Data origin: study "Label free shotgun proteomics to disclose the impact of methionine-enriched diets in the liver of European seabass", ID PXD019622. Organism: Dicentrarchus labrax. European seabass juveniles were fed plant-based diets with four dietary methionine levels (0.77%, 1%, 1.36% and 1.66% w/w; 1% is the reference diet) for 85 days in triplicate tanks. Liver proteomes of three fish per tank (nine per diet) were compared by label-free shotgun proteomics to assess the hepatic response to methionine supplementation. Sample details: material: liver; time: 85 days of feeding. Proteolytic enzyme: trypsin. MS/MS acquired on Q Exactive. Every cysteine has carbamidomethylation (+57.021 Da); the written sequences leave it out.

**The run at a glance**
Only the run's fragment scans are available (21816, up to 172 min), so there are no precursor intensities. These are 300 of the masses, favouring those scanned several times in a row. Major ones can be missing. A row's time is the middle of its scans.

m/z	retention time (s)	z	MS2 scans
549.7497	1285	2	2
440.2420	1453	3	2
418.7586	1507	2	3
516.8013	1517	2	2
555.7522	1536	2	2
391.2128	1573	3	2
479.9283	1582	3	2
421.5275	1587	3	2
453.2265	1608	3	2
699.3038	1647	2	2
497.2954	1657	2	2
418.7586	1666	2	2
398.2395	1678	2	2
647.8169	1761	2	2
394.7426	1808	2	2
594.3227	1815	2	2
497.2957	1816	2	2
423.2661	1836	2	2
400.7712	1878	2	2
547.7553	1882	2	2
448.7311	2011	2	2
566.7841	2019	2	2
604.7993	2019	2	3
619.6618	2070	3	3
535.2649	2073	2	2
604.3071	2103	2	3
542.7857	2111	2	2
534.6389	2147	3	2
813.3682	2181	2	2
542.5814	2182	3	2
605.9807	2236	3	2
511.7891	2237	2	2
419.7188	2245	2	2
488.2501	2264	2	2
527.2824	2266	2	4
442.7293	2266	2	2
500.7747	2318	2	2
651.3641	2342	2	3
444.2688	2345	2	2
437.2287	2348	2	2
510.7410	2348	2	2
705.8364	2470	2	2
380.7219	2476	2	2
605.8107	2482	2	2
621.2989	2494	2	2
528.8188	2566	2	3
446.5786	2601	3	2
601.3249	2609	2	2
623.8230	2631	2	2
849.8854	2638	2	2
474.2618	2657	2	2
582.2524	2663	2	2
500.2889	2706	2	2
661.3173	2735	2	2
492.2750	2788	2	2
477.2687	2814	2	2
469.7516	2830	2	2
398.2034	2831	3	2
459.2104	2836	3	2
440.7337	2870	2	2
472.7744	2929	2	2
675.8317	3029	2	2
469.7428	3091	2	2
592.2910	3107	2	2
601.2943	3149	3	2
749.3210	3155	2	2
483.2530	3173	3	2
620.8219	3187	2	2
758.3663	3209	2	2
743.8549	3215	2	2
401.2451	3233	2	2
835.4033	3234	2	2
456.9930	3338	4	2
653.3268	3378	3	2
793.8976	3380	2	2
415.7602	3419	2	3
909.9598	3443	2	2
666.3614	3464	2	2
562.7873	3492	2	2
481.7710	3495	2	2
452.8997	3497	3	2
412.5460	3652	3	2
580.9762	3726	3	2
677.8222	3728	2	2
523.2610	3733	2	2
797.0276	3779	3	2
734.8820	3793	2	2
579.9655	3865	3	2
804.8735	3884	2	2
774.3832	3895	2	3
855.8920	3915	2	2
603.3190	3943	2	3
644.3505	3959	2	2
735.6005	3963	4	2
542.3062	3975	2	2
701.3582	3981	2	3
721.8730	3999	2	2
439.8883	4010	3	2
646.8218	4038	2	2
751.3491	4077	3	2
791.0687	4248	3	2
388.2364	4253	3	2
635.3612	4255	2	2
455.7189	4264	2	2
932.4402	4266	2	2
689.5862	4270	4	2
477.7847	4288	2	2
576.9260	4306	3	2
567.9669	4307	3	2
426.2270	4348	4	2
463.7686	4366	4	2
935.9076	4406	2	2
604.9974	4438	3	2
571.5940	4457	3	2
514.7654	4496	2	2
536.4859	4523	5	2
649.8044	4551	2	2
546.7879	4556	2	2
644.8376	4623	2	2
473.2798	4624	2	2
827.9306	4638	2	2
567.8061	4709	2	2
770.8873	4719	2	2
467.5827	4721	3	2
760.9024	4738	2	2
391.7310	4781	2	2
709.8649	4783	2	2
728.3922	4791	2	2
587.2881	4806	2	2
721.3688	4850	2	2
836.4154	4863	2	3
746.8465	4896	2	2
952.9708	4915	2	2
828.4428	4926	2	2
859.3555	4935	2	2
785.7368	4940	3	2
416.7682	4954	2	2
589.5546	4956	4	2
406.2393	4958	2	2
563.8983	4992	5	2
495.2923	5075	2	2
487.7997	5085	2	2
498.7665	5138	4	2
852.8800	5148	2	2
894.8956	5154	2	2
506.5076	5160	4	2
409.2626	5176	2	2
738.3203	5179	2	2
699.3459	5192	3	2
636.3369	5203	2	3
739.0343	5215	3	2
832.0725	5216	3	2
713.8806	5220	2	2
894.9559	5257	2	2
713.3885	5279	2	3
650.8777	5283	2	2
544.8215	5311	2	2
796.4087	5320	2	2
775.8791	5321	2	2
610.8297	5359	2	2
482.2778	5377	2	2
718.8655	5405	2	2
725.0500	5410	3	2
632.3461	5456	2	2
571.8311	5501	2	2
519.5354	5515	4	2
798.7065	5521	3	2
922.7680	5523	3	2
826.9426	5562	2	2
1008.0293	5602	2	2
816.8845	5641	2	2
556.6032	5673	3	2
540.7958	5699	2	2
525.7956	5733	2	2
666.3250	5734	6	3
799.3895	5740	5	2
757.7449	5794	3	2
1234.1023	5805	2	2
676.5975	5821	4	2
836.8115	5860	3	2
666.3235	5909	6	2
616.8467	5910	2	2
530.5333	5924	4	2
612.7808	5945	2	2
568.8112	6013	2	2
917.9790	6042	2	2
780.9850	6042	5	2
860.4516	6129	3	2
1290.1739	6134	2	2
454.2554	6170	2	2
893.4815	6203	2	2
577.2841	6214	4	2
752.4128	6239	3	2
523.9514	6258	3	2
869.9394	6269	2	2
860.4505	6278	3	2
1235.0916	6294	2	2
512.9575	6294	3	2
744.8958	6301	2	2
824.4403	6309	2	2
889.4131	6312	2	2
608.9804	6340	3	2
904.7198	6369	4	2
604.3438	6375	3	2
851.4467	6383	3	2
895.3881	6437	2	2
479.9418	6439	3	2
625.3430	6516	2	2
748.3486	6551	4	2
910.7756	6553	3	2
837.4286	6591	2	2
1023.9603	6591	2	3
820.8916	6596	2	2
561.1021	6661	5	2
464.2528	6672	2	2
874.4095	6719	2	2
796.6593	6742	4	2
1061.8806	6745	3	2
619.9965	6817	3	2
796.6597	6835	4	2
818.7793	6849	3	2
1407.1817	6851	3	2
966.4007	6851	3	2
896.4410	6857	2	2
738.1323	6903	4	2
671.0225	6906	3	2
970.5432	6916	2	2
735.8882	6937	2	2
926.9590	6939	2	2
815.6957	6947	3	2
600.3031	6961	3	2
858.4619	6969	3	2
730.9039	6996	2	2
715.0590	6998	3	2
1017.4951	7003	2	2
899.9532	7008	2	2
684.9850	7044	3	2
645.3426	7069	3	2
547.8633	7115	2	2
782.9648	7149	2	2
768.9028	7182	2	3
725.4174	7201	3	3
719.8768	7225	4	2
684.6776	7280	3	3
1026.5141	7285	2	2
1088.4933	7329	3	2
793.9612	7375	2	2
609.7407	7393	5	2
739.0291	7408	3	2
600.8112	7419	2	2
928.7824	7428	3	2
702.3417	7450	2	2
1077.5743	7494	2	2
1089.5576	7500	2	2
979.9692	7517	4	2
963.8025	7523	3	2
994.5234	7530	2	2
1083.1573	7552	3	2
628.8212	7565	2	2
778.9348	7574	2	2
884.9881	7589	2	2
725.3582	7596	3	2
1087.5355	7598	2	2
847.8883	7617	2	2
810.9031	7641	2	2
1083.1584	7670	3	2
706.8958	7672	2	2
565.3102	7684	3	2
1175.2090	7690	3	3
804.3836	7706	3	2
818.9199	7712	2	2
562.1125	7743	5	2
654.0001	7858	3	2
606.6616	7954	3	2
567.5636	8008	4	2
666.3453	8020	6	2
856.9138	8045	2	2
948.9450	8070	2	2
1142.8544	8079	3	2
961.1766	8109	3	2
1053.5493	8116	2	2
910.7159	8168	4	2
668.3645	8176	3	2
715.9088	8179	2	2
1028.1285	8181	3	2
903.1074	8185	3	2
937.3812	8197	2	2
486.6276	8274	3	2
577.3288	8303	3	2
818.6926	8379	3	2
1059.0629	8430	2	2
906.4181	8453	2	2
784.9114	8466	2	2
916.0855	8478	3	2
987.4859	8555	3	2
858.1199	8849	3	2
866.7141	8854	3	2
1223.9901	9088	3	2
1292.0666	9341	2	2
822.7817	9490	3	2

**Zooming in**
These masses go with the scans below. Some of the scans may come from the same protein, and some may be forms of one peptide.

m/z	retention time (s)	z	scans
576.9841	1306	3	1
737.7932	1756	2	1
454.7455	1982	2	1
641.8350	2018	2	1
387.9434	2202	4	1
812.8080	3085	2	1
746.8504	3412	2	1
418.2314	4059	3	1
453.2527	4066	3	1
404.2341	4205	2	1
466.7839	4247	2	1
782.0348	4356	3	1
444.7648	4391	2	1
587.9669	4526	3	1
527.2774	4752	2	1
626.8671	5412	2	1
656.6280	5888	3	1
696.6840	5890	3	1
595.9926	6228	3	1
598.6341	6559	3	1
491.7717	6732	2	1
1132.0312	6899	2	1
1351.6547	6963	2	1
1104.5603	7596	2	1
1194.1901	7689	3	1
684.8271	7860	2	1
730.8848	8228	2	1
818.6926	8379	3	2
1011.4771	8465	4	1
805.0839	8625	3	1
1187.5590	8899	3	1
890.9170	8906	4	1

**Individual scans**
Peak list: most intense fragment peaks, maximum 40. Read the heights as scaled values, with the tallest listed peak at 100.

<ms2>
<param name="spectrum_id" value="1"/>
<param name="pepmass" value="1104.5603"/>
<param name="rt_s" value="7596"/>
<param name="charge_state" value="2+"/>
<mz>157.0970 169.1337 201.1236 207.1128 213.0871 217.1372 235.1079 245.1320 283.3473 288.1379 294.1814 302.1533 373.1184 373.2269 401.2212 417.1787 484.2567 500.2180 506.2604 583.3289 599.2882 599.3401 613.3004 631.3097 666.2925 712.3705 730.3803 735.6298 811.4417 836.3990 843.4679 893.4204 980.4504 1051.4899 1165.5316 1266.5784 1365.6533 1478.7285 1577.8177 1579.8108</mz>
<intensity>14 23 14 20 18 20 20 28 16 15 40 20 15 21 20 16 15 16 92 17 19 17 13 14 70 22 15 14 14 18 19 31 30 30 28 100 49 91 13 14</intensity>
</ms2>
Match: LMGVETVLVTNASGGICPDFK
Match confidence: almost certain
Protein: Purine nucleoside phosphorylase (pnp4b, A0A8P4GNP7)
Marked peaks: y12 = 1266.5784 | y4 = 506.2604 | y14 = 1478.7285 | y5 = 666.2925 | y13 = 1365.6533 | y2 = 294.1814 | y8 = 893.4204 | y10 = 1051.4899 | y9 = 980.4504 | b2 = 245.1320 | y11 = 1165.5316 | b7-H2O = 712.3705 | a4 = 373.2269 | a2 = 217.1372 | b4 = 401.2212 | b3 = 302.1533 | b8 = 843.4679 | y7 = 836.3990 | internal PD = 213.0871 | internal MGVE = 417.1787 | internal MGV = 288.1379 | b7 = 730.3803 | internal CPD = 373.1184 | internal TV = 201.1236 | b6 = 631.3097 | internal GV = 157.0970 | b6-H2O = 613.3004

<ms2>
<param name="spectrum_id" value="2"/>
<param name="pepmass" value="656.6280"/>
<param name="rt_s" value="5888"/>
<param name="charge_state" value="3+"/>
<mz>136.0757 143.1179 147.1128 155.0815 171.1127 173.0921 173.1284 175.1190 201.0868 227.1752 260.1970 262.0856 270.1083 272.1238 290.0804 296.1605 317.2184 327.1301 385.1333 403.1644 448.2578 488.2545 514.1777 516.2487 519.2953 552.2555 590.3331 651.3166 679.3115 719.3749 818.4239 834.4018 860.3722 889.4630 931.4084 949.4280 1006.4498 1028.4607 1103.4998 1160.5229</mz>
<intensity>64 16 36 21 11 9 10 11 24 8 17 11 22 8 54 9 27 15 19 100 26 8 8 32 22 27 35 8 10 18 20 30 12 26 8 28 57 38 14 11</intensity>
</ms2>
Match: CELLYEGPGDDEAAMGIK
Match confidence: almost certain
Protein: Elongation factor 2 (LOC127349691, A0A8C4GKB0)
Marked peaks: b3 = 403.1644 | immonium Y = 136.0757 | y10 = 1006.4498 | b2 = 290.0804 | y1 = 147.1128 | y6 = 590.3331 | b4 = 516.2487 | y8 = 834.4018 | y9 = 949.4280 | y11 2+ = 552.2555 | y3 = 317.2184 | y4 = 448.2578 | internal EA = 201.0868 | y5 = 519.2953 | internal PGD = 270.1083 | internal GP = 155.0815 | internal PGDD = 385.1333 | y7 = 719.3749 | y2 = 260.1970 | internal GI-CO = 143.1179 | internal GPGD = 327.1301 | y11 = 1103.4998 | internal GI = 171.1127 | y12 = 1160.5229 | a2 = 262.0856 | b5 = 679.3115 | internal EA-CO = 173.0921 | a4 = 488.2545 | internal LL = 227.1752 | a5 = 651.3166 | internal PGDDE = 514.1777 | internal EAA = 272.1238

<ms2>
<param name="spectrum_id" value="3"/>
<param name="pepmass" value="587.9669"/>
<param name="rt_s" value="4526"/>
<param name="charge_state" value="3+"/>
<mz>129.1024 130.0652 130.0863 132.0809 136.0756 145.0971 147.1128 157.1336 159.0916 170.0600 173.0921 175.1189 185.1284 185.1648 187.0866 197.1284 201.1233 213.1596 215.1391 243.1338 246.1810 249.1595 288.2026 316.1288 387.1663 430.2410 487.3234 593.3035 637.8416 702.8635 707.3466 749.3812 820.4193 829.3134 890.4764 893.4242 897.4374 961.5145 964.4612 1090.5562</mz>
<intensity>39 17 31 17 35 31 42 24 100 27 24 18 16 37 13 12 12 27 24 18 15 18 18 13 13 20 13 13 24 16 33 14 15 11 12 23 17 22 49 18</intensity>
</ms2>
Match: ATWEALEACKDAGLVK
Match confidence: almost certain
Protein: NADP-dependent oxidoreductase domain-containing protein (A0A8C4FD51)
Marked peaks: immonium W = 159.0916 | y1 = 147.1128 | y1-H2O = 129.1024 | a2 = 145.0971 | y1-NH3 = 130.0863 | b2 = 173.0921 | y12 2+ = 637.8416 | y9 = 961.5145 | y10 = 1090.5562 | y2 = 246.1810 | y5 = 487.3234 | internal WEA = 387.1663 | y8 = 890.4764

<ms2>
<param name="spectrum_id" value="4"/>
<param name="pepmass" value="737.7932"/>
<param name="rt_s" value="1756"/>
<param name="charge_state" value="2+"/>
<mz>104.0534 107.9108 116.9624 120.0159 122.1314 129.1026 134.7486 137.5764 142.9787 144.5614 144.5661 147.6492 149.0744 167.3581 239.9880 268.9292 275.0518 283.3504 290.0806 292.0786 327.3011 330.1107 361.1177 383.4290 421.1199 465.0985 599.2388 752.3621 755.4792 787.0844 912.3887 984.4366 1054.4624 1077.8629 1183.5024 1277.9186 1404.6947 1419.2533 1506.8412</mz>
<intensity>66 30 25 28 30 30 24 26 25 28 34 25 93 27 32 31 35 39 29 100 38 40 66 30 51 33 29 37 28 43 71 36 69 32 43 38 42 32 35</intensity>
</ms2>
Match: MCEAACSMNSVSK
Match confidence: highly likely
Protein: Regulator of microtubule dynamics protein 2 (LOC127379365, A0A8C4FA86)
Marked peaks: b2 = 292.0786 | y8 = 912.3887 | y10 = 1054.4624 | immonium M = 104.0534 | internal CEA = 361.1177 | b3 = 421.1199 | y11 = 1183.5024 | y7 = 752.3621 | y1-H2O = 129.1026

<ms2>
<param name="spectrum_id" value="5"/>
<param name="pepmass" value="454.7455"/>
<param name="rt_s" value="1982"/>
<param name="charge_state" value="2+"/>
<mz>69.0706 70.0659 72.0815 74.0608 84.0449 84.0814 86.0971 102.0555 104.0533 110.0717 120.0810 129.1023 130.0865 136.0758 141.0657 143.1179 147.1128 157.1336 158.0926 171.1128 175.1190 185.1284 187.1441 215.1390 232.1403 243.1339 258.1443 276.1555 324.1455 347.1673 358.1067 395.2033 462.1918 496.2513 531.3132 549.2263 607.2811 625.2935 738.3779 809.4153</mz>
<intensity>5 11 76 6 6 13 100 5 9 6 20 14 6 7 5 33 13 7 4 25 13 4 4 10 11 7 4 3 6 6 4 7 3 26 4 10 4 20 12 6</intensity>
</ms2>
Match: VAIETGYR
Match confidence: almost certain
Protein: NADP-dependent oxidoreductase domain-containing protein (A0A8C4FD51)
Marked peaks: immonium L/I = 86.0971 | immonium V = 72.0815 | a2 = 143.1179 | y4 = 496.2513 | b2 = 171.1128 | y5 = 625.2935 | y1 = 175.1190 | y6 = 738.3779 | internal IE-CO = 215.1390 | internal AI-CO = 157.1336 | immonium Y = 136.0758 | internal IE = 243.1339 | y3 = 395.2033 | immonium T = 74.0608 | immonium E-H2O = 84.0449 | y7 = 809.4153 | immonium E = 102.0555 | internal AI = 185.1284 | y5-H2O = 607.2811 | y1-NH3 = 158.0926

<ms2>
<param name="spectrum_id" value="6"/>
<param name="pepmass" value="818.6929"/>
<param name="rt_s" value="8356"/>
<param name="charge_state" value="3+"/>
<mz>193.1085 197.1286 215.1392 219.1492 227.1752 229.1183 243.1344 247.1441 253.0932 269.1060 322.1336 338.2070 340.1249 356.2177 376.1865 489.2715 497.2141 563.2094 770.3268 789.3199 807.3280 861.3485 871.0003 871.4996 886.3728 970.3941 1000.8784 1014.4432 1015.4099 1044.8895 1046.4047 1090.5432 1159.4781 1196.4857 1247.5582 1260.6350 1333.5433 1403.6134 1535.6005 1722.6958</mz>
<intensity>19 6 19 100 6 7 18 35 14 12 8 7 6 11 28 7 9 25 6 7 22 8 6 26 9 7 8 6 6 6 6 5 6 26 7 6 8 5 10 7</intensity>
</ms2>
Match: FVELLMWSDHPEYPFHDEY
Match confidence: highly likely
Marked peaks: a2 = 219.1492 | b2 = 247.1441 | b3 = 376.1865 | y9 = 1196.4857 | y4 = 563.2094 | y6 = 807.3280 | internal EL-CO = 215.1392 | internal EL = 243.1344 | internal DH = 253.0932 | internal ELL = 356.2177 | y12 = 1535.6005 | internal PFHD = 497.2141 | y10 = 1333.5433 | y13 2+ = 861.3485 | y7 = 970.3941 | b4 = 489.2715 | internal VE = 229.1183 | y6-H2O = 789.3199 | internal ELL-H2O = 338.2070 | internal SDH = 340.1249 | internal LL = 227.1752

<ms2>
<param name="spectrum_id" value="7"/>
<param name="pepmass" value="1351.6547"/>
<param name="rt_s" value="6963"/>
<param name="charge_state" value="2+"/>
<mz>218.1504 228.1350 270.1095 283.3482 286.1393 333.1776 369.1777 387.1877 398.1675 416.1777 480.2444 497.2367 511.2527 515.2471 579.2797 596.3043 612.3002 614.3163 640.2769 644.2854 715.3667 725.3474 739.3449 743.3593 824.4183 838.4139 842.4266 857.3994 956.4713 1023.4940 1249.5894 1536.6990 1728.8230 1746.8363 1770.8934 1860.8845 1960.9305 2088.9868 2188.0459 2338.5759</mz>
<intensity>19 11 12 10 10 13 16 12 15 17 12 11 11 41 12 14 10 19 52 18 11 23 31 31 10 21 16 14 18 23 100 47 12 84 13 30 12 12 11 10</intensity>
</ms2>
Match: VDATQVEVNPLGETPEGQVVCFDAK
Match confidence: almost certain
Protein: Succinate--CoA ligase [GDP-forming] subunit beta, mitochondrial (SUCLG2, A0A8P4GB30)
Marked peaks: y11 = 1249.5894 | y16 = 1746.8363 | y5 = 640.2769 | y14 = 1536.6990 | b5 = 515.2471 | b7 = 743.3593 | y6 = 739.3449 | y17 = 1860.8845 | y9 = 1023.4940 | b7-H2O = 725.3474 | y7 = 838.4139 | b6 = 614.3163 | y2 = 218.1504 | b9 = 956.4713 | internal DATQ = 416.1777 | b8 = 842.4266 | b4-H2O = 369.1777 | b6-H2O = 596.3043 | y3 = 333.1776 | y4 = 480.2444 | y16-H2O = 1728.8230 | y19 = 2088.9868 | b4 = 387.1877 | internal PEGQV = 511.2527 | internal QV = 228.1350 | b5-H2O = 497.2367 | y20 = 2188.0459 | a7 = 715.3667 | b3 = 286.1393 | b8-H2O = 824.4183

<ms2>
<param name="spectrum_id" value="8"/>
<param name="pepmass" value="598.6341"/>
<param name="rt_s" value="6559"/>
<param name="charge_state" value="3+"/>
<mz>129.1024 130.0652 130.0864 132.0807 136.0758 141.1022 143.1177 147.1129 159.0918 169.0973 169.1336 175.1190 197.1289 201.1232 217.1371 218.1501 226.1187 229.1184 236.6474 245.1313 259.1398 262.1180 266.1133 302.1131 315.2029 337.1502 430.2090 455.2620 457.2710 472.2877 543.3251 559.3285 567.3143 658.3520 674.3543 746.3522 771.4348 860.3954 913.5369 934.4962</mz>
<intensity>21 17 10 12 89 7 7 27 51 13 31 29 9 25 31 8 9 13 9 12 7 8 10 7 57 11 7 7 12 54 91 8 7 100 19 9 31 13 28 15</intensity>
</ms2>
Match: IMEGPAFNYLDAPVTR
Match confidence: almost certain
Protein: Pyruvate dehydrogenase E1 component subunit beta (pdhb, A0A8P4KJZ4)
Marked peaks: y6 = 658.3520 | y5 = 543.3251 | immonium Y = 136.0758 | y4 = 472.2877 | a2 = 217.1371 | internal PV-CO = 169.1336 | y7 = 771.4348 | y1 = 175.1190 | internal VT = 201.1232 | y8 = 934.4962 | internal PA = 169.0973 | b8 = 860.3954 | internal LD = 229.1184 | b2 = 245.1313 | internal GPA = 226.1187 | y4 2+ = 236.6474 | b7 = 746.3522 | internal PV = 197.1289 | internal FN = 262.1180 | y4-NH3 = 455.2620 | y2-NH3 = 259.1398 | internal PA-CO = 141.1022 | internal PAFN = 430.2090

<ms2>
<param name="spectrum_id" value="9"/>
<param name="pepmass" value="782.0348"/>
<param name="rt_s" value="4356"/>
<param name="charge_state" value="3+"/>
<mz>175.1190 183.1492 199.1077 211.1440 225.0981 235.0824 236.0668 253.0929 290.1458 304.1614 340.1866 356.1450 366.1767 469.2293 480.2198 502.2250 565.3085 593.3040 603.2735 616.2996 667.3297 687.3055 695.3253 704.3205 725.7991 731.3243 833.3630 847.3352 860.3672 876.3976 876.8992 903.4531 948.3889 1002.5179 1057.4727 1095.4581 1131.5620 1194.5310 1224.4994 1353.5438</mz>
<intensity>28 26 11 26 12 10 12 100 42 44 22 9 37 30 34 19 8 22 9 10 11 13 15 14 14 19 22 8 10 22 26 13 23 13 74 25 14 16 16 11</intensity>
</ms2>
Match: DHINLPGFAGQHPLCGPNDER
Match confidence: almost certain
Protein: Purine nucleoside phosphorylase (pnp4b, A0A8P4GNP7)
Marked peaks: b2 = 253.0929 | y9 = 1057.4727 | y2 = 304.1614 | b3 = 366.1767 | b4 = 480.2198 | y1 = 175.1190 | y16 2+ iso1 = 876.8992 | internal LP = 211.1440 | internal LP-CO = 183.1492 | y16 2+ = 876.3976 | b5 = 593.3040 | y10 = 1194.5310 | y6 = 687.3055 | a2 = 225.0981 | b2-H2O = 235.0824 | a5 = 565.3085 | y7 = 847.3352

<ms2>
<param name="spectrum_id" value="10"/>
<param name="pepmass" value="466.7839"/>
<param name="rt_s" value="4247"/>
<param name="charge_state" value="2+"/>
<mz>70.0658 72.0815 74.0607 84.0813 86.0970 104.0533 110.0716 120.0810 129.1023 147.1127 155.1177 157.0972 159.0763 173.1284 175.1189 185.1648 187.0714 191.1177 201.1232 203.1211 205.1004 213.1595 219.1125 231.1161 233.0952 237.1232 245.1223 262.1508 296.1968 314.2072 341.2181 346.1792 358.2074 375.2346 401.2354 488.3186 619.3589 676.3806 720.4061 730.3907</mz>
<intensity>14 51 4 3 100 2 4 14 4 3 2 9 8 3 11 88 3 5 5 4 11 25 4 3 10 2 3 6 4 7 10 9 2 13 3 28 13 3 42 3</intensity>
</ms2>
Match: LVTMLISR
Match confidence: almost certain
Protein: Purine nucleoside phosphorylase (pnp4b, A0A8P4GNP7)
Marked peaks: immonium L/I = 86.0970 | a2 = 185.1648 | immonium V = 72.0815 | y6 = 720.4061 | y4 = 488.3186 | b2 = 213.1595 | y5 = 619.3589 | y3 = 375.2346 | internal TM-CO = 205.1004 | y1 = 175.1189 | internal TM = 233.0952 | internal TML = 346.1792 | b3 = 314.2072 | y2 = 262.1508 | internal VT = 201.1232 | b3-H2O = 296.1968 | immonium T = 74.0607 | y2-NH3 = 245.1223 | internal VT-CO = 173.1284 | y7-H2O 2+ = 401.2354 | y3-NH3 = 358.2074 | immonium M = 104.0533

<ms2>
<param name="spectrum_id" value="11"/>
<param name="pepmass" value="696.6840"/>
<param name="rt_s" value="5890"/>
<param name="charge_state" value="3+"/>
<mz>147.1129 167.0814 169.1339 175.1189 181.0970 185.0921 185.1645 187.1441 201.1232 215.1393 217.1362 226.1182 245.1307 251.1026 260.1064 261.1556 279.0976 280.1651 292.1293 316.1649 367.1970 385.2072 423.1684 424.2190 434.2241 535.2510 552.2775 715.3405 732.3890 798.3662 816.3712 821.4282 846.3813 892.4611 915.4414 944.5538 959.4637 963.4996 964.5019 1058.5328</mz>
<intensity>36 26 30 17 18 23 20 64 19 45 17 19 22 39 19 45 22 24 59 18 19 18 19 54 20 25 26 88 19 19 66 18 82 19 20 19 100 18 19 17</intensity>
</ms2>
Match: ITPSLSSTNEVLMYQYNK
Match confidence: almost certain
Protein: Apolipoprotein M (LOC127358085, A0A8P4G5L4)
Marked peaks: y7 = 959.4637 | y5 = 715.3405 | y6 = 846.3813 | a2 = 187.1441 | internal YQ = 292.1293 | y3 = 424.2190 | y2 = 261.1556 | b2 = 215.1393 | y1 = 147.1129 | internal PS-H2O = 167.0814 | y4 = 552.2775 | y4-NH3 = 535.2510 | internal PS = 185.0921 | internal LM = 245.1307 | internal MYQ = 423.1684 | internal SL = 201.1232 | internal PSLS = 385.2072 | internal LM-CO = 217.1362 | y8 = 1058.5328

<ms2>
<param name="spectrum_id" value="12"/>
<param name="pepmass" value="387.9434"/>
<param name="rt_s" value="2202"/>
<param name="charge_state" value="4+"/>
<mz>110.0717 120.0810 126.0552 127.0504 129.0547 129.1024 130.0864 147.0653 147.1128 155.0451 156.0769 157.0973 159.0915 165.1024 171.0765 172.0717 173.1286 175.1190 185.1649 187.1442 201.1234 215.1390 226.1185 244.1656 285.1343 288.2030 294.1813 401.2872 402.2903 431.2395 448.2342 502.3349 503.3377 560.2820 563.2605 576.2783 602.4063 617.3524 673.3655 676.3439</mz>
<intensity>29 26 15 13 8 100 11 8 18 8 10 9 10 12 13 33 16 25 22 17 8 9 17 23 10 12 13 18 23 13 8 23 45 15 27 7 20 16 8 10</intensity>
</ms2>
Match: ESTLKDSDLEHFK
Match confidence: highly likely
Protein: Apolipoprotein M (LOC127358085, A0A8P4G5L4)
Marked peaks: y1-H2O = 129.1024 | immonium H = 110.0717 | immonium F = 120.0810 | y1 = 147.1128 | y4 = 560.2820 | y3 = 431.2395 | y2 = 294.1813 | y1-NH3 = 130.0864 | y5 = 673.3655

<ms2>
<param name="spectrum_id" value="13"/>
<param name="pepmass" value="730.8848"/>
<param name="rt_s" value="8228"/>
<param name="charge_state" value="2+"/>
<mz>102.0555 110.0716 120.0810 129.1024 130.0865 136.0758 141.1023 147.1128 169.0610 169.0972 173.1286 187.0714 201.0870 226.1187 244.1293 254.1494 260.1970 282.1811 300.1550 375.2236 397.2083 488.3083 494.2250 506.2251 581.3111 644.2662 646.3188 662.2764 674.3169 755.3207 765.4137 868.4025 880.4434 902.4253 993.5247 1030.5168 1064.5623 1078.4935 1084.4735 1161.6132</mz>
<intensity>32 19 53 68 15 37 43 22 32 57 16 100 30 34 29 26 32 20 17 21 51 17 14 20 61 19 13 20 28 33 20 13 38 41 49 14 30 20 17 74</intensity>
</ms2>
Match: EGIPALDNYLDKL
Match confidence: almost certain
Protein: a variant or close relative of Elongation factor 2 (LOC127349691, A0A8C4GKB0)
Marked peaks: b2 = 187.0714 | y10 = 1161.6132 | y10 2+ = 581.3111 | internal PA = 169.0972 | b4 = 397.2083 | y8 = 993.5247 | internal PA-CO = 141.1023 | y7 = 880.4434 | immonium Y = 136.0758 | y2 = 260.1970 | b2-H2O = 169.0610 | a1 = 102.0555 | y9 = 1064.5623 | internal DK = 244.1293 | internal PALDNY = 674.3169 | y3 = 375.2236 | internal LDNY = 506.2251 | internal IPA = 282.1811 | y6 = 765.4137 | y4 = 488.3083 | b3 = 300.1550

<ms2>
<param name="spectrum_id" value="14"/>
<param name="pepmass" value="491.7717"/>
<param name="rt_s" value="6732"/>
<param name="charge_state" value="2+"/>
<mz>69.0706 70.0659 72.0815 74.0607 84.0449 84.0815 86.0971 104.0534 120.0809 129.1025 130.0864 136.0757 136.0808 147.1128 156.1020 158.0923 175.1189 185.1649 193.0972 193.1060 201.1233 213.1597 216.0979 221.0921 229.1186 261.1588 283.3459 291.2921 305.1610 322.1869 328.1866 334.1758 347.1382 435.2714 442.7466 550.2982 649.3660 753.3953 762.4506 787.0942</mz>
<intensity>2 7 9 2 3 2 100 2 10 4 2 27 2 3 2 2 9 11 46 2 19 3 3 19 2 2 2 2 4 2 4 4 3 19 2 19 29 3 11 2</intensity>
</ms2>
Match: GYIVDLFR
Match confidence: almost certain
Protein: Aminopeptidase (erap1b, A0A8C4HL08)
Marked peaks: immonium L/I = 86.0971 | a2 = 193.0972 | y5 = 649.3660 | immonium Y = 136.0757 | y4 = 550.2982 | b2 = 221.0921 | internal DL-CO = 201.1233 | y3 = 435.2714 | internal IV-CO = 185.1649 | y6 = 762.4506 | immonium F = 120.0809 | immonium V = 72.0815 | y1 = 175.1189 | b3 = 334.1758 | y2-NH3 = 305.1610 | internal IVD = 328.1866 | internal IV = 213.1597 | y1-NH3 = 158.0923 | y2 = 322.1869 | internal DL = 229.1186 | internal LF = 261.1588

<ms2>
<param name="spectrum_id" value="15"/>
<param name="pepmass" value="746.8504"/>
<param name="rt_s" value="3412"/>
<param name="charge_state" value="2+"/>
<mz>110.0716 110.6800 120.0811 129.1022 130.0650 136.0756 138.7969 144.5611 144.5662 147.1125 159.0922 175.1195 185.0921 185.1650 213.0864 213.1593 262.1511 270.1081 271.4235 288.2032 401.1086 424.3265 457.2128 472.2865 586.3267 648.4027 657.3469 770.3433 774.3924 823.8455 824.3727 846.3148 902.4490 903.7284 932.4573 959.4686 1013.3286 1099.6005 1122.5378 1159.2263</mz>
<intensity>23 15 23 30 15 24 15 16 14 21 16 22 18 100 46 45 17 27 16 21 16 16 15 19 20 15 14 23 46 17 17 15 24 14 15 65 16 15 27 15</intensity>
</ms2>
Match: TGPDYGQGMNPISR
Match confidence: highly likely
Protein: Double-stranded RNA-binding protein Staufen homolog 2 (stau2, A0A8C4DBZ6)
Marked peaks: y9 = 959.4686 | y7 = 774.3924 | y10 = 1122.5378 | internal GPD = 270.1081 | y8 = 902.4490 | immonium Y = 136.0756 | y1 = 175.1195 | y5 = 586.3267 | y4 = 472.2865 | y2 = 262.1511

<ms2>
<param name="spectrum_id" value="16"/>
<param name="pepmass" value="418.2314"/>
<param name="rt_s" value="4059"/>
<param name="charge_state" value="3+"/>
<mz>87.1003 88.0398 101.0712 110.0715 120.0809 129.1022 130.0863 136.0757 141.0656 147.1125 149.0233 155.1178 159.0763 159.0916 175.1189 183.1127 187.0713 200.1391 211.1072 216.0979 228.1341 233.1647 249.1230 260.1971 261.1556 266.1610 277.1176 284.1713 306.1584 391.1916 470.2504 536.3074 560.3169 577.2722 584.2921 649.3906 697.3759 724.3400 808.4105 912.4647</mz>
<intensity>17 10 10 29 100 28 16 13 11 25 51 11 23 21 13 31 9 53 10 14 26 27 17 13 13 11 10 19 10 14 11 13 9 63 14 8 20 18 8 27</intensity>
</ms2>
Match: INLSQLNWHK
Match confidence: almost certain
Protein: Calponin (A0A8P4KNC0)
Marked peaks: a2 = 200.1391 | immonium H = 110.0715 | y1-H2O = 129.1022 | y7 = 912.4647 | b2 = 228.1341 | y1 = 147.1125 | immonium W = 159.0916 | y5 = 697.3759 | y2 = 284.1713 | y1-NH3 = 130.0863 | y4 = 584.2921 | y2-H2O = 266.1610 | y3 = 470.2504 | b2-NH3 = 211.1072 | immonium Q = 101.0712 | y6-NH3 = 808.4105

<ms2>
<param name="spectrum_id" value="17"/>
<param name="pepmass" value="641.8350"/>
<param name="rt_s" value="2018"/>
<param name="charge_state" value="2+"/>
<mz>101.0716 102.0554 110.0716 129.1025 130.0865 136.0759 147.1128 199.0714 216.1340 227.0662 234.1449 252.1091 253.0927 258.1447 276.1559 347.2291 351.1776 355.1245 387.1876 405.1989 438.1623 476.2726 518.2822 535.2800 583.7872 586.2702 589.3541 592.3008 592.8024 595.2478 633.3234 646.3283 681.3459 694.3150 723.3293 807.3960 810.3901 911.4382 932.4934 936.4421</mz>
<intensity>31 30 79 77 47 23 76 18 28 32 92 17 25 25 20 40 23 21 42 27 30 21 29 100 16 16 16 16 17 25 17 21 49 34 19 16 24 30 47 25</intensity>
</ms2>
Match: VNHDEVLEISK
Match confidence: almost certain
Protein: Purine nucleoside phosphorylase (pnp4b, A0A8P4GNP7)
Marked peaks: y9 2+ = 535.2800 | y2 = 234.1449 | immonium H = 110.0716 | y1-H2O = 129.1025 | y1 = 147.1128 | y8 = 932.4934 | y1-NH3 = 130.0865 | y3 = 347.2291 | b6 = 694.3150 | immonium E = 102.0554 | y2-H2O = 216.1340 | b5 = 595.2478 | b8 = 936.4421 | internal HD = 253.0927 | b3 = 351.1776 | y4 = 476.2726 | internal NH = 252.1091 | precursor-NH3 2+ = 633.3234 | y10 2+ iso1 = 592.8024 | y10-NH3 2+ = 583.7872 | y5 = 589.3541 | y10 2+ = 592.3008 | b7 = 807.3960

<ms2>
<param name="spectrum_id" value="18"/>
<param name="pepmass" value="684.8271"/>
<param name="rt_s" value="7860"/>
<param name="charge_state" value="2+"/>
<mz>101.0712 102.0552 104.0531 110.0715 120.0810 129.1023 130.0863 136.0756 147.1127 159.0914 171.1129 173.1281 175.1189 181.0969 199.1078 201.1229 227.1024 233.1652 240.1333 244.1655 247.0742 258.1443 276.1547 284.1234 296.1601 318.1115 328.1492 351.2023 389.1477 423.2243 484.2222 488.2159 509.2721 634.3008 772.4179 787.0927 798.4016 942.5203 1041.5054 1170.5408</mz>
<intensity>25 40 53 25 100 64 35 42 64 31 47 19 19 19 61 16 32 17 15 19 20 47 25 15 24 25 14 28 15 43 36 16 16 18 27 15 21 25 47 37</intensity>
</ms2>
Match: TPEGWDFLFEK
Match confidence: almost certain
Protein: Aminopeptidase (erap1b, A0A8C4HL08)
Marked peaks: immonium F = 120.0810 | y1 = 147.1127 | y1-H2O = 129.1023 | b2 = 199.1078 | y2-H2O = 258.1443 | a2 = 171.1129 | y8 = 1041.5054 | y3 = 423.2243 | immonium E = 102.0552 | y9 = 1170.5408 | y1-NH3 = 130.0863 | internal PE = 227.1024 | immonium W = 159.0914 | y2 = 276.1547 | y6 = 798.4016 | b2-H2O = 181.0969 | y10 2+ = 634.3008 | internal PEG = 284.1234 | b3 = 328.1492

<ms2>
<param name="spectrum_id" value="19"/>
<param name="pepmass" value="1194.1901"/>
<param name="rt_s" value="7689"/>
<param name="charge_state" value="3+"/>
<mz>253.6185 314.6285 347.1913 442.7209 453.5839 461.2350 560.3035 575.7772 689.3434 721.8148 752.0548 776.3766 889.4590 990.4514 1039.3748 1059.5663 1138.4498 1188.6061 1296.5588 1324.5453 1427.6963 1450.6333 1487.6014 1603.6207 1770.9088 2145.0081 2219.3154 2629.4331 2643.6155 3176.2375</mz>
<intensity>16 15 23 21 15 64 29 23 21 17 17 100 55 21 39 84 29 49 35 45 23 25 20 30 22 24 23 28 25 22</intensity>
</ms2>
Match: YGEGDRDMDVSVYDFEEEQQEGLLSEVNAEK
Match confidence: highly likely
Protein: Transcriptional repressor CTCF (A0A8C4F3L4)
Marked peaks: y7 = 776.3766 | y10 = 1059.5663 | y4 = 461.2350 | y8 = 889.4590 | y11 = 1188.6061 | b12 = 1324.5453 | b9 = 1039.3748 | b10 = 1138.4498 | y5 = 560.3035 | y13-NH3 = 1427.6963 | y3 = 347.1913 | y6 = 689.3434 | b13 = 1487.6014

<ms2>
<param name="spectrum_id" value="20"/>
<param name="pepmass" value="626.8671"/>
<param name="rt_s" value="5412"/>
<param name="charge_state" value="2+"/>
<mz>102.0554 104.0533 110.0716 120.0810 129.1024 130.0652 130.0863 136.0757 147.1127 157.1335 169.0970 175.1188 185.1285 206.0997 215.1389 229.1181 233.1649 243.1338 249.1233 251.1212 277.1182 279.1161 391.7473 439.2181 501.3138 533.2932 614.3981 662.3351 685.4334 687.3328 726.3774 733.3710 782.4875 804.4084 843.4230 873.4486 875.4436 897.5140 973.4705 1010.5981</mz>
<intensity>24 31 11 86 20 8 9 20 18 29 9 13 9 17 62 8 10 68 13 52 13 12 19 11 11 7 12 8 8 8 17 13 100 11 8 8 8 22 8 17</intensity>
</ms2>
Match: LEIDPAIQVVR
Match confidence: almost certain
Protein: Keratin 5 (krt5, A0A8C4GPA9) (or a close relative)
Marked peaks: y7 = 782.4875 | b2 = 243.1338 | a2 = 215.1389 | immonium E = 102.0554 | y8 = 897.5140 | y7 2+ = 391.7473 | y9 = 1010.5981 | y1 = 175.1188 | y5 = 614.3981 | y4 = 501.3138 | y6 = 685.4334

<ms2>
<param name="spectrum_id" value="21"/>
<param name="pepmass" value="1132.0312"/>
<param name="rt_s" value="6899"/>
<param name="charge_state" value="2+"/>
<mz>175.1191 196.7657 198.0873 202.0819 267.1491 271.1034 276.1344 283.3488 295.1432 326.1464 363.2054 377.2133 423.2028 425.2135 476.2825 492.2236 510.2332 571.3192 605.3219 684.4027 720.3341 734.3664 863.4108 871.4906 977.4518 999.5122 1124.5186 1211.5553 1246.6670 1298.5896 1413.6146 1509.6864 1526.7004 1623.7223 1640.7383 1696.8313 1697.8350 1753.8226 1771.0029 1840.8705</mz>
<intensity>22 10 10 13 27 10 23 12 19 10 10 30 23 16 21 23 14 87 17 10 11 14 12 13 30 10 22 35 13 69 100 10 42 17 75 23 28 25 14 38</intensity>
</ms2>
Match: FFQSLNIDSSFNEEEVTTR
Match confidence: almost certain
Protein: Apolipoprotein M (LOC127358085, A0A8P4G5L4)
Marked peaks: y12 = 1413.6146 | y14 = 1640.7383 | y11 = 1298.5896 | y13 = 1526.7004 | y16 = 1840.8705 | y10 = 1211.5553 | y3 = 377.2133 | y8 = 977.4518 | a2 = 267.1491 | y15 = 1753.8226 | internal FQ = 276.1344 | b4-H2O = 492.2236 | b3 = 423.2028 | y9 = 1124.5186 | y1 = 175.1191 | y4 = 476.2825 | b2 = 295.1432 | y5 = 605.3219 | y14-NH3 = 1623.7223 | y6 = 734.3664 | b4 = 510.2332 | y7 = 863.4108 | b6-NH3 = 720.3341 | y13-NH3 = 1509.6864

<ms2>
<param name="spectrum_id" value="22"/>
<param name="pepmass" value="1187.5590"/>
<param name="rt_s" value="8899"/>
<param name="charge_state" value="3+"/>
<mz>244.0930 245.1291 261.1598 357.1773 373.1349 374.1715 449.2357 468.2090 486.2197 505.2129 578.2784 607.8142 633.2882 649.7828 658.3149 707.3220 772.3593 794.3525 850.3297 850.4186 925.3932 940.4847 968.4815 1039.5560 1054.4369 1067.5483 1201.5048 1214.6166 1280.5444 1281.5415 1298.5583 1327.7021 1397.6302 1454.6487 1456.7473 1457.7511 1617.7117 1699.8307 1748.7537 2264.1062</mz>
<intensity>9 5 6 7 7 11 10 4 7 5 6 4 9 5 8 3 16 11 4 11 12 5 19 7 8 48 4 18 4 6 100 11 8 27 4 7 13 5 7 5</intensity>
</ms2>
Match: SAIRDDNPVVFLENELMYGVPFEMSEESQSK
Match confidence: almost certain
Protein: Pyruvate dehydrogenase E1 component subunit beta (pdhb, A0A8P4KJZ4)
Marked peaks: y11 = 1298.5583 | b10 = 1067.5483 | y13 = 1454.6487 | b9 = 968.4815 | b11 = 1214.6166 | b7 = 772.3593 | y14 = 1617.7117 | y8 = 925.3932 | b12 = 1327.7021 | b15 2+ = 850.4186 | y7 = 794.3525 | internal PFE = 374.1715 | y4 = 449.2357 | internal EN = 244.0930 | y12 = 1397.6302 | b6 = 658.3149 | y9 = 1054.4369 | a10 = 1039.5560 | b13 iso1 = 1457.7511 | internal ENE = 373.1349 | internal LENE = 486.2197 | y15 = 1748.7537 | internal LEN = 357.1773 | y5 = 578.2784 | y11-NH3 = 1281.5415 | internal FL = 261.1598 | internal PFEM = 505.2129 | internal PF = 245.1291 | y11 2+ = 649.7828 | b15 = 1699.8307 | a9 = 940.4847 | b13 = 1456.7473 | y11-H2O = 1280.5444 | y10 = 1201.5048 | b11 2+ = 607.8142 | y6 = 707.3220

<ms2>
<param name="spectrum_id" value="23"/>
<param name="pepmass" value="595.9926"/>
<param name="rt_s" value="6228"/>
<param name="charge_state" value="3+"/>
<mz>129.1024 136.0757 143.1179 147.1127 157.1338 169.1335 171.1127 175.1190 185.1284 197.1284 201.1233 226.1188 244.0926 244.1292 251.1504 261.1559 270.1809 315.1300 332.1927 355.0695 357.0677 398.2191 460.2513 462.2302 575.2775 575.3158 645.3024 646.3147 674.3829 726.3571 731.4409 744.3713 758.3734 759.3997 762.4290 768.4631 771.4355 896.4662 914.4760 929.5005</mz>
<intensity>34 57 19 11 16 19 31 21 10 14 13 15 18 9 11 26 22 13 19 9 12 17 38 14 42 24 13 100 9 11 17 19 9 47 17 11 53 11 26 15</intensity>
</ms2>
Match: VAVICGSGLGLLADGAANK
Match confidence: highly likely
Protein: Purine nucleoside phosphorylase (pnp4b, A0A8P4GNP7)
Marked peaks: y7 = 646.3147 | y8 = 759.3997 | y6 = 575.2775 | y5 = 460.2513 | y1-H2O = 129.1024 | b2 = 171.1127 | b10 = 914.4760 | y2 = 261.1559 | b3 = 270.1809 | b8 = 744.3713 | a2 = 143.1179 | y3 = 332.1927 | internal ADG = 244.0926 | internal LA-CO = 157.1338 | y10 = 929.5005 | internal ADGA = 315.1300 | b10-H2O = 896.4662 | b8-H2O = 726.3571 | y1 = 147.1127 | internal LA = 185.1284 | y2-NH3 = 244.1292

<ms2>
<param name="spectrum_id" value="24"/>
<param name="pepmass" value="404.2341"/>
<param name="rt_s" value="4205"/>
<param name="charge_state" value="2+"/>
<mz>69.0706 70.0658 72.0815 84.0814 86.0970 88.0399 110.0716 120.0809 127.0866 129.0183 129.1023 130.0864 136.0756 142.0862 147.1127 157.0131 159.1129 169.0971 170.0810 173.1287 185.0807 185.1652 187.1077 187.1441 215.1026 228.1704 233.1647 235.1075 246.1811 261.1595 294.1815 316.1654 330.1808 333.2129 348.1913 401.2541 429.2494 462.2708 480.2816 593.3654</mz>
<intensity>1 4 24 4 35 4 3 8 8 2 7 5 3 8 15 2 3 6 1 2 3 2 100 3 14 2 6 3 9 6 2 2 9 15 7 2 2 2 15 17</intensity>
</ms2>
Match: DVIFSVK
Match confidence: almost certain
Protein: Pyruvate dehydrogenase E1 component subunit beta (pdhb, A0A8P4KJZ4)
Marked peaks: a2 = 187.1077 | immonium L/I = 86.0970 | immonium V = 72.0815 | y5 = 593.3654 | y4 = 480.2816 | y3 = 333.2129 | y1 = 147.1127 | b2 = 215.1026 | y2 = 246.1811 | internal IFS-H2O = 330.1808 | immonium F = 120.0809 | internal IFS = 348.1913 | y1-H2O = 129.1023 | internal IF-CO = 233.1647 | internal IF = 261.1595 | y1-NH3 = 130.0864 | immonium K-NH3 = 84.0814 | a1 = 88.0399 | internal FS = 235.1075 | y4-H2O = 462.2708 | y2-H2O = 228.1704

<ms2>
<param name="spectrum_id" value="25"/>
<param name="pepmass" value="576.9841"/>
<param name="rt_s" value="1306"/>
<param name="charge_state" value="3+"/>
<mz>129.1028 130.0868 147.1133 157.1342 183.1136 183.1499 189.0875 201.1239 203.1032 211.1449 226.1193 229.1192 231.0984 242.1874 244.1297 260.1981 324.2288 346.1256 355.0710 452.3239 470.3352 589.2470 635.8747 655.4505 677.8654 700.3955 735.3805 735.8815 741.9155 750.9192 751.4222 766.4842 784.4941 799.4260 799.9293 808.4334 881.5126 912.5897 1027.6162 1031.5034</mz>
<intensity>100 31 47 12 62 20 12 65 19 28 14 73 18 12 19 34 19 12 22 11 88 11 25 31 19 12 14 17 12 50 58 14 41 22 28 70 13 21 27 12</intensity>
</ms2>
Match: LDTEDKDKEGKPLLK
Match confidence: almost certain
Protein: Elongation factor 2 (LOC127349691, A0A8C4GKB0)
Marked peaks: y1-H2O = 129.1028 | y4 = 470.3352 | b2 = 229.1192 | y14 2+ = 808.4334 | a2 = 201.1239 | y13 2+ iso1 = 751.4222 | y13 2+ = 750.9192 | y1 = 147.1133 | y7 = 784.4941 | y2 = 260.1981 | y6 = 655.4505 | y1-NH3 = 130.0868 | y14-H2O 2+ iso1 = 799.9293 | internal PL = 211.1449 | y9 = 1027.6162 | y11 2+ = 635.8747 | y14-H2O 2+ = 799.4260 | y8 = 912.5897 | internal PL-CO = 183.1499 | internal DK = 244.1297 | internal PLL = 324.2288 | internal TE-CO = 203.1032 | internal TE = 231.0984 | b13 2+ iso1 = 735.8815 | b13 2+ = 735.3805 | y7-H2O = 766.4842 | y13-H2O 2+ = 741.9155 | y12 2+ = 700.3955 | y2-H2O = 242.1874 | internal DTE = 346.1256 | y4-H2O = 452.3239

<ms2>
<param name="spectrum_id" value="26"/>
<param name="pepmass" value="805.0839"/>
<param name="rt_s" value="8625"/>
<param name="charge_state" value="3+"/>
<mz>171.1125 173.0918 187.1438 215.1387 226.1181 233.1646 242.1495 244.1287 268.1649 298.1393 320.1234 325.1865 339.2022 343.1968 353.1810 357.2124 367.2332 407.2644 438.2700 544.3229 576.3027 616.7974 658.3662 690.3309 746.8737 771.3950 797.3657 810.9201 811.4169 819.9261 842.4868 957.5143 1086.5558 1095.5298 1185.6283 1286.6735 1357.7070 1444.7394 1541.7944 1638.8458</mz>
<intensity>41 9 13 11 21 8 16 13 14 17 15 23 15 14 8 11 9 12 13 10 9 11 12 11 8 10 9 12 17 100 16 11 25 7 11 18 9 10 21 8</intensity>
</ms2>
Match: VAATLFGDPPSATVEDALNHFLK
Match confidence: almost certain
Protein: Regulator of microtubule dynamics protein 2 (LOC127379365, A0A8C4FA86)
Marked peaks: y15 2+ = 819.9261 | b2 = 171.1125 | y9 = 1086.5558 | b4-H2O = 325.1865 | internal AAT-H2O = 226.1181 | y14 = 1541.7944 | y11 = 1286.6735 | y15-NH3 2+ = 811.4169 | b3 = 242.1495 | y7 = 842.4868 | internal FGD = 320.1234 | b4 = 343.1968 | internal TL-CO = 187.1438 | b5-H2O = 438.2700 | internal AAT = 244.1287 | y15-H2O 2+ = 810.9201 | y3 = 407.2644 | y5 = 658.3662 | y10 = 1185.6283 | internal AATL = 357.2124 | internal TL = 215.1387 | y8 = 957.5143 | y14 2+ = 771.3950 | y4 = 544.3229 | y13 = 1444.7394 | y12 = 1357.7070 | internal AT = 173.0918 | y15 = 1638.8458 | internal PPSA = 353.1810

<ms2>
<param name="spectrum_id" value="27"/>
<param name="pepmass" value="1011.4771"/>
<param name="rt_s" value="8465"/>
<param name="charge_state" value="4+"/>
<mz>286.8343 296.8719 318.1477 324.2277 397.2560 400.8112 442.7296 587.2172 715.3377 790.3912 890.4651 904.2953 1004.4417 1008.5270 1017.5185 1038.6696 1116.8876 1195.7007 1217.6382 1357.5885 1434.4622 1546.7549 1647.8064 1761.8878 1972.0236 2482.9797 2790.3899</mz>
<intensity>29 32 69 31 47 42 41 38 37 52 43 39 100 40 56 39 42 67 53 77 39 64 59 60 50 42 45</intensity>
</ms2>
Match: VNPSQTHNNMYAWGQESGAPILTDDVSLQVFMDHLK
Match confidence: about even
Protein: Protein transport protein SEC23 (sec23a, A0A8P4FZ68), if the peptide is right
Marked peaks: b12 = 1357.5885 | y13 = 1546.7549 | y14 = 1647.8064 | y8 = 1017.5185 | y10 = 1217.6382 | y6 = 790.3912 | y3 = 397.2560 | internal PIL = 324.2277

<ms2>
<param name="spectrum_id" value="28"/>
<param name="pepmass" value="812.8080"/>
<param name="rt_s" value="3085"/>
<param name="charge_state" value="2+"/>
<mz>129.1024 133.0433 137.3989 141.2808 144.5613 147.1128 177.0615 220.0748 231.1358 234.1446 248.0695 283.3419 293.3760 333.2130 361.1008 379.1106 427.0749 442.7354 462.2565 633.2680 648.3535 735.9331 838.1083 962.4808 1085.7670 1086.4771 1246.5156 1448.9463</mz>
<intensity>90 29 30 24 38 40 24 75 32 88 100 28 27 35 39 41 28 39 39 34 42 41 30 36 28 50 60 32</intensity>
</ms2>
Match: CSMCDYCSVEVSK
Match confidence: almost certain
Protein: Transcriptional repressor CTCF (A0A8C4F3L4)
Marked peaks: b2 = 248.0695 | y1-H2O = 129.1024 | y2 = 234.1446 | a2 = 220.0748 | y10 = 1246.5156 | y9 = 1086.4771 | y6 = 648.3535 | b3 = 379.1106 | y1 = 147.1128 | y4 = 462.2565 | b3-H2O = 361.1008 | y3 = 333.2130 | a1 = 133.0433

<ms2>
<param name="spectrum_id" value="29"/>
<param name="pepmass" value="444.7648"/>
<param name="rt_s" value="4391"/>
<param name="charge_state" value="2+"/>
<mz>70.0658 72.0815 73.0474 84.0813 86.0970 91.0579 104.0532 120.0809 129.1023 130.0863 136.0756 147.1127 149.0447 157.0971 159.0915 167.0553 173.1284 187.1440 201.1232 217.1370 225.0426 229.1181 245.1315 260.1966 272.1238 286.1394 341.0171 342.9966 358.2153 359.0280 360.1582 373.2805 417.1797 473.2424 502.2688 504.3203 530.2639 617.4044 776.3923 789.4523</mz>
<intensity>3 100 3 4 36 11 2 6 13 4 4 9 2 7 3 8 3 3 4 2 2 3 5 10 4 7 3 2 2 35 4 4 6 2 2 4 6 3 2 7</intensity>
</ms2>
Match: VGDIMLIK
Match confidence: more likely than not
Competing matches: VGDIMIIK [less likely]
These differ only by I and L, which have the same mass.
Protein: Purine nucleoside phosphorylase (pnp4b, A0A8P4GNP7)
Marked peaks (best match): immonium V = 72.0815 | immonium L/I = 86.0970 | a2 = 129.1023 | y2 = 260.1966 | y1 = 147.1127 | y7 = 789.4523 | b2 = 157.0971 | internal GDI = 286.1394 | internal GDIM = 417.1797 | internal IM = 245.1315 | internal DIM = 360.1582 | y3 = 373.2805 | internal DI-CO = 201.1232 | y1-NH3 = 130.0863 | immonium K-NH3 = 84.0813 | y4 = 504.3203 | b3 = 272.1238 | internal DI = 229.1181 | y5 = 617.4044 | internal IML = 358.2153 | internal IM-CO = 217.1370 | immonium M = 104.0532 | internal DIML = 473.2424

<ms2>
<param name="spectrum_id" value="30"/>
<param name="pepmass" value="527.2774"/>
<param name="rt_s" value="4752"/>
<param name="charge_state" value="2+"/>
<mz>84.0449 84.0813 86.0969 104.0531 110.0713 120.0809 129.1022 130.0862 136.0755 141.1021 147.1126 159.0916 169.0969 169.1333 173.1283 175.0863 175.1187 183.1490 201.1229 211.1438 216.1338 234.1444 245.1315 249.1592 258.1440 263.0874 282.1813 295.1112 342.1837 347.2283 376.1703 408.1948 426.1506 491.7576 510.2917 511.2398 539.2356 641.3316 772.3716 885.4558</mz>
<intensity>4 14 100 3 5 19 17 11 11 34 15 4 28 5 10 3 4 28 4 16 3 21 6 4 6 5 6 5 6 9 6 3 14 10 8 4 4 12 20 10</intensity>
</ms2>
Match: APLMMYISK
Match confidence: almost certain
Protein: a variant or close relative of Elongation factor 2 (LOC127349691, A0A8C4GKB0)
Marked peaks: immonium L/I = 86.0969 | a2 = 141.1021 | internal PL-CO = 183.1490 | b2 = 169.0969 | y2 = 234.1444 | y6 = 772.3716 | y1-H2O = 129.1022 | internal PL = 211.1438 | y1 = 147.1126 | immonium K-NH3 = 84.0813 | internal MMY = 426.1506 | y5 = 641.3316 | immonium Y = 136.0755 | y1-NH3 = 130.0862 | y7 = 885.4558 | internal IS-CO = 173.1283 | y8 2+ = 491.7576 | y3 = 347.2283 | y4 = 510.2917 | b3 = 282.1813 | internal LM = 245.1315 | internal LMM = 376.1703 | internal PLM = 342.1837 | internal MY = 295.1112 | internal MM = 263.0874 | internal IS = 201.1229 | internal LMMY = 539.2356 | y2-H2O = 216.1338 | internal MYI = 408.1948 | immonium M = 104.0531

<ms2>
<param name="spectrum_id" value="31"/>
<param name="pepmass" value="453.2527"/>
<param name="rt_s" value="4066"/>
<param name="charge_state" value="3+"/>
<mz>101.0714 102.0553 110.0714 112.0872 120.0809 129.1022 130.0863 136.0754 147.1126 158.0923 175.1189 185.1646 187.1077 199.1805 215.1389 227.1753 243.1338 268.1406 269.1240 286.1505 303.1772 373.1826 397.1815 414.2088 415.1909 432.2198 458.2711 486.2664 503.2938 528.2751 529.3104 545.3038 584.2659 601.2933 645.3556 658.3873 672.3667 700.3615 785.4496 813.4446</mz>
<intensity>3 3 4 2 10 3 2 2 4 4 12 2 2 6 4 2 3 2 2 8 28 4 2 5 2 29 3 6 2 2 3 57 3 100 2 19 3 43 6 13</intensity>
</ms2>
Match: RESLDVLLEQR
Match confidence: almost certain
Protein: Regulator of microtubule dynamics protein 2 (LOC127379365, A0A8C4FA86)
Marked peaks: b5 = 601.2933 | y4 = 545.3038 | b6 = 700.3615 | y3 = 432.2198 | y2 = 303.1772 | y5 = 658.3873 | b7 = 813.4446 | y1 = 175.1189 | b2 = 286.1505 | b4 = 486.2664 | internal LL-CO = 199.1805 | a7 = 785.4496 | y3-H2O = 414.2088 | b3 = 373.1826 | internal LE-CO = 215.1389 | y1-NH3 = 158.0923 | a4 = 458.2711 | internal LE = 243.1338 | b5-NH3 = 584.2659 | immonium E = 102.0553 | immonium Q = 101.0714 | a6 = 672.3667 | immonium R-NH3 = 112.0872 | b2-NH3 = 269.1240 | internal LL = 227.1753 | y3-NH3 = 415.1909 | b2-H2O = 268.1406 | y4-NH3 = 528.2751

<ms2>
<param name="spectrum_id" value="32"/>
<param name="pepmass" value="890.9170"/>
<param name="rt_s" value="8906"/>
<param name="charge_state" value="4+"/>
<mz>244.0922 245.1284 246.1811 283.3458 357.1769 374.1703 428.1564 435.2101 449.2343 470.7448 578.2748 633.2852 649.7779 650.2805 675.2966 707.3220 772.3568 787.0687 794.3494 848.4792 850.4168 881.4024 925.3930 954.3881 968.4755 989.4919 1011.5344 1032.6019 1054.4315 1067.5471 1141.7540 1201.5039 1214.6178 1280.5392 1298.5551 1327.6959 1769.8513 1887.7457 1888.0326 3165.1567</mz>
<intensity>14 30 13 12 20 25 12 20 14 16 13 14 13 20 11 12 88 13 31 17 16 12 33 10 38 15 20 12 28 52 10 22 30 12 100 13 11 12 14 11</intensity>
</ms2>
The same neutral mass as scan 22, in a different charge state and at about the same time. Recurring here: scan 22's y5, y6, y7, y8, y9, y10, y11 and y11 2+.
Match: SAIRDDNPVVFLENELMYGVPFEMSEESQSK
Match confidence: almost certain
Protein: Pyruvate dehydrogenase E1 component subunit beta (pdhb, A0A8P4KJZ4)
Marked peaks: y11 = 1298.5551 | b7 = 772.3568 | b10 = 1067.5471 | b9 = 968.4755 | y8 = 925.3930 | y7 = 794.3494 | internal PF = 245.1284 | b11 = 1214.6178 | y9 = 1054.4315 | internal PFE = 374.1703 | y10 = 1201.5039 | b8 2+ = 435.2101 | internal LEN = 357.1769 | y11 2+ iso1 = 650.2805 | b15 2+ = 850.4168 | y4 = 449.2343 | internal EN = 244.0922 | y5 = 578.2748 | y11 2+ = 649.7779 | b12 = 1327.6959 | y6 = 707.3220 | y11-H2O = 1280.5392

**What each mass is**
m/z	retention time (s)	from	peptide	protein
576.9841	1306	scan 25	LDTEDKDKEGKPLLK	Elongation factor 2 (A0A8C4GKB0)
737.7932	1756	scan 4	MCEAACSMNSVSK	Regulator of microtubule dynamics protein 2 (A0A8C4FA86)
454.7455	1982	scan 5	VAIETGYR	NADP-dependent oxidoreductase domain-containing protein (A0A8C4FD51)
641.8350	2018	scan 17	VNHDEVLEISK	pnp4b
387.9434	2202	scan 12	ESTLKDSDLEHFK	Apolipoprotein M (A0A8P4G5L4)
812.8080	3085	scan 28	CSMCDYCSVEVSK	Transcriptional repressor CTCF (A0A8C4F3L4)
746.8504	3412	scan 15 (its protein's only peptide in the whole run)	TGPDYGQGMNPISR	stau2 (rests on one peptide)
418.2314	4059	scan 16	INLSQLNWHK	Calponin (A0A8P4KNC0)
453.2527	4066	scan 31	RESLDVLLEQR	Regulator of microtubule dynamics protein 2 (A0A8C4FA86)
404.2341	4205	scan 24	DVIFSVK	pdhb
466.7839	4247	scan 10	LVTMLISR	pnp4b
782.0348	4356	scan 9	DHINLPGFAGQHPLCGPNDER	pnp4b
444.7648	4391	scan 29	VGDIMLIK (I or L uncertain)	pnp4b
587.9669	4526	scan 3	ATWEALEACKDAGLVK	NADP-dependent oxidoreductase domain-containing protein (A0A8C4FD51)
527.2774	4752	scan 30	APLMMYISK	a variant or close relative of Elongation factor 2 (A0A8C4GKB0)
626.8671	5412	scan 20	LEIDPAIQVVR	krt5 (or a close relative)
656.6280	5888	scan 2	CELLYEGPGDDEAAMGIK	Elongation factor 2 (A0A8C4GKB0)
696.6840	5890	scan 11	ITPSLSSTNEVLMYQYNK	Apolipoprotein M (A0A8P4G5L4)
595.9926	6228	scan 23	VAVICGSGLGLLADGAANK	pnp4b
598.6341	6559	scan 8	IMEGPAFNYLDAPVTR	pdhb
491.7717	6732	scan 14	GYIVDLFR	erap1b
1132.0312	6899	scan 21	FFQSLNIDSSFNEEEVTTR	Apolipoprotein M (A0A8P4G5L4)
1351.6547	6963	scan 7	VDATQVEVNPLGETPEGQVVCFDAK	SUCLG2
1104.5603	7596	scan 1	LMGVETVLVTNASGGICPDFK	pnp4b
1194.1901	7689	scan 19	YGEGDRDMDVSVYDFEEEQQEGLLSEVNAEK	Transcriptional repressor CTCF (A0A8C4F3L4)
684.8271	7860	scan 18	TPEGWDFLFEK	erap1b
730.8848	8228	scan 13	EGIPALDNYLDKL	a variant or close relative of Elongation factor 2 (A0A8C4GKB0)
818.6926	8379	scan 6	FVELLMWSDHPEYPFHDEY	-
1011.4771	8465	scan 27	VNPSQTHNNMYAWGQESGAPILTDDVSLQVFMDHLK (uncertain)	sec23a, if the peptide is right
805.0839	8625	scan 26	VAATLFGDPPSATVEDALNHFLK	Regulator of microtubule dynamics protein 2 (A0A8C4FA86)
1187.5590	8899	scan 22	SAIRDDNPVVFLENELMYGVPFEMSEESQSK	pdhb
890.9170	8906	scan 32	SAIRDDNPVVFLENELMYGVPFEMSEESQSK	pdhb

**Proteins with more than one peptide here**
- Scans 1, 9, 10, 17, 23 and 29: 6 peptides of Purine nucleoside phosphorylase (pnp4b, A0A8P4GNP7). These scans cover residues 32-50, 110-159, 260-270 and 279-286 of its 295 residues.
- Scans 2, 13, 25 and 30: 4 peptides of Elongation factor 2 (LOC127349691, A0A8C4GKB0) or of its close relatives.
- Scans 3 and 5: 2 peptides of NADP-dependent oxidoreductase domain-containing protein (A0A8C4FD51). These scans cover residues 41-48 and 147-162 of its 324 residues.
- Scans 4, 26 and 31: 3 peptides of Regulator of microtubule dynamics protein 2 (LOC127379365, A0A8C4FA86). These scans cover residues 197-207, 326-348 and 380-392 of its 410 residues.
- Scans 8, 22, 24 and 32: 3 peptides of Pyruvate dehydrogenase E1 component subunit beta (pdhb, A0A8P4KJZ4). These scans cover residues 190-220, 310-325 and 349-355 of its 360 residues.
- Scans 11, 12 and 21: 3 peptides of Apolipoprotein M (LOC127358085, A0A8P4G5L4). These scans cover residues 71-88, 142-160 and 168-180 of its 214 residues.
- Scans 14 and 18: 2 peptides of Aminopeptidase (erap1b, A0A8C4HL08). These scans cover residues 715-722 and 792-802 of its 960 residues.
- Scans 19 and 28: 2 peptides of Transcriptional repressor CTCF (A0A8C4F3L4). These scans cover residues 203-233 and 342-354 of its 733 residues.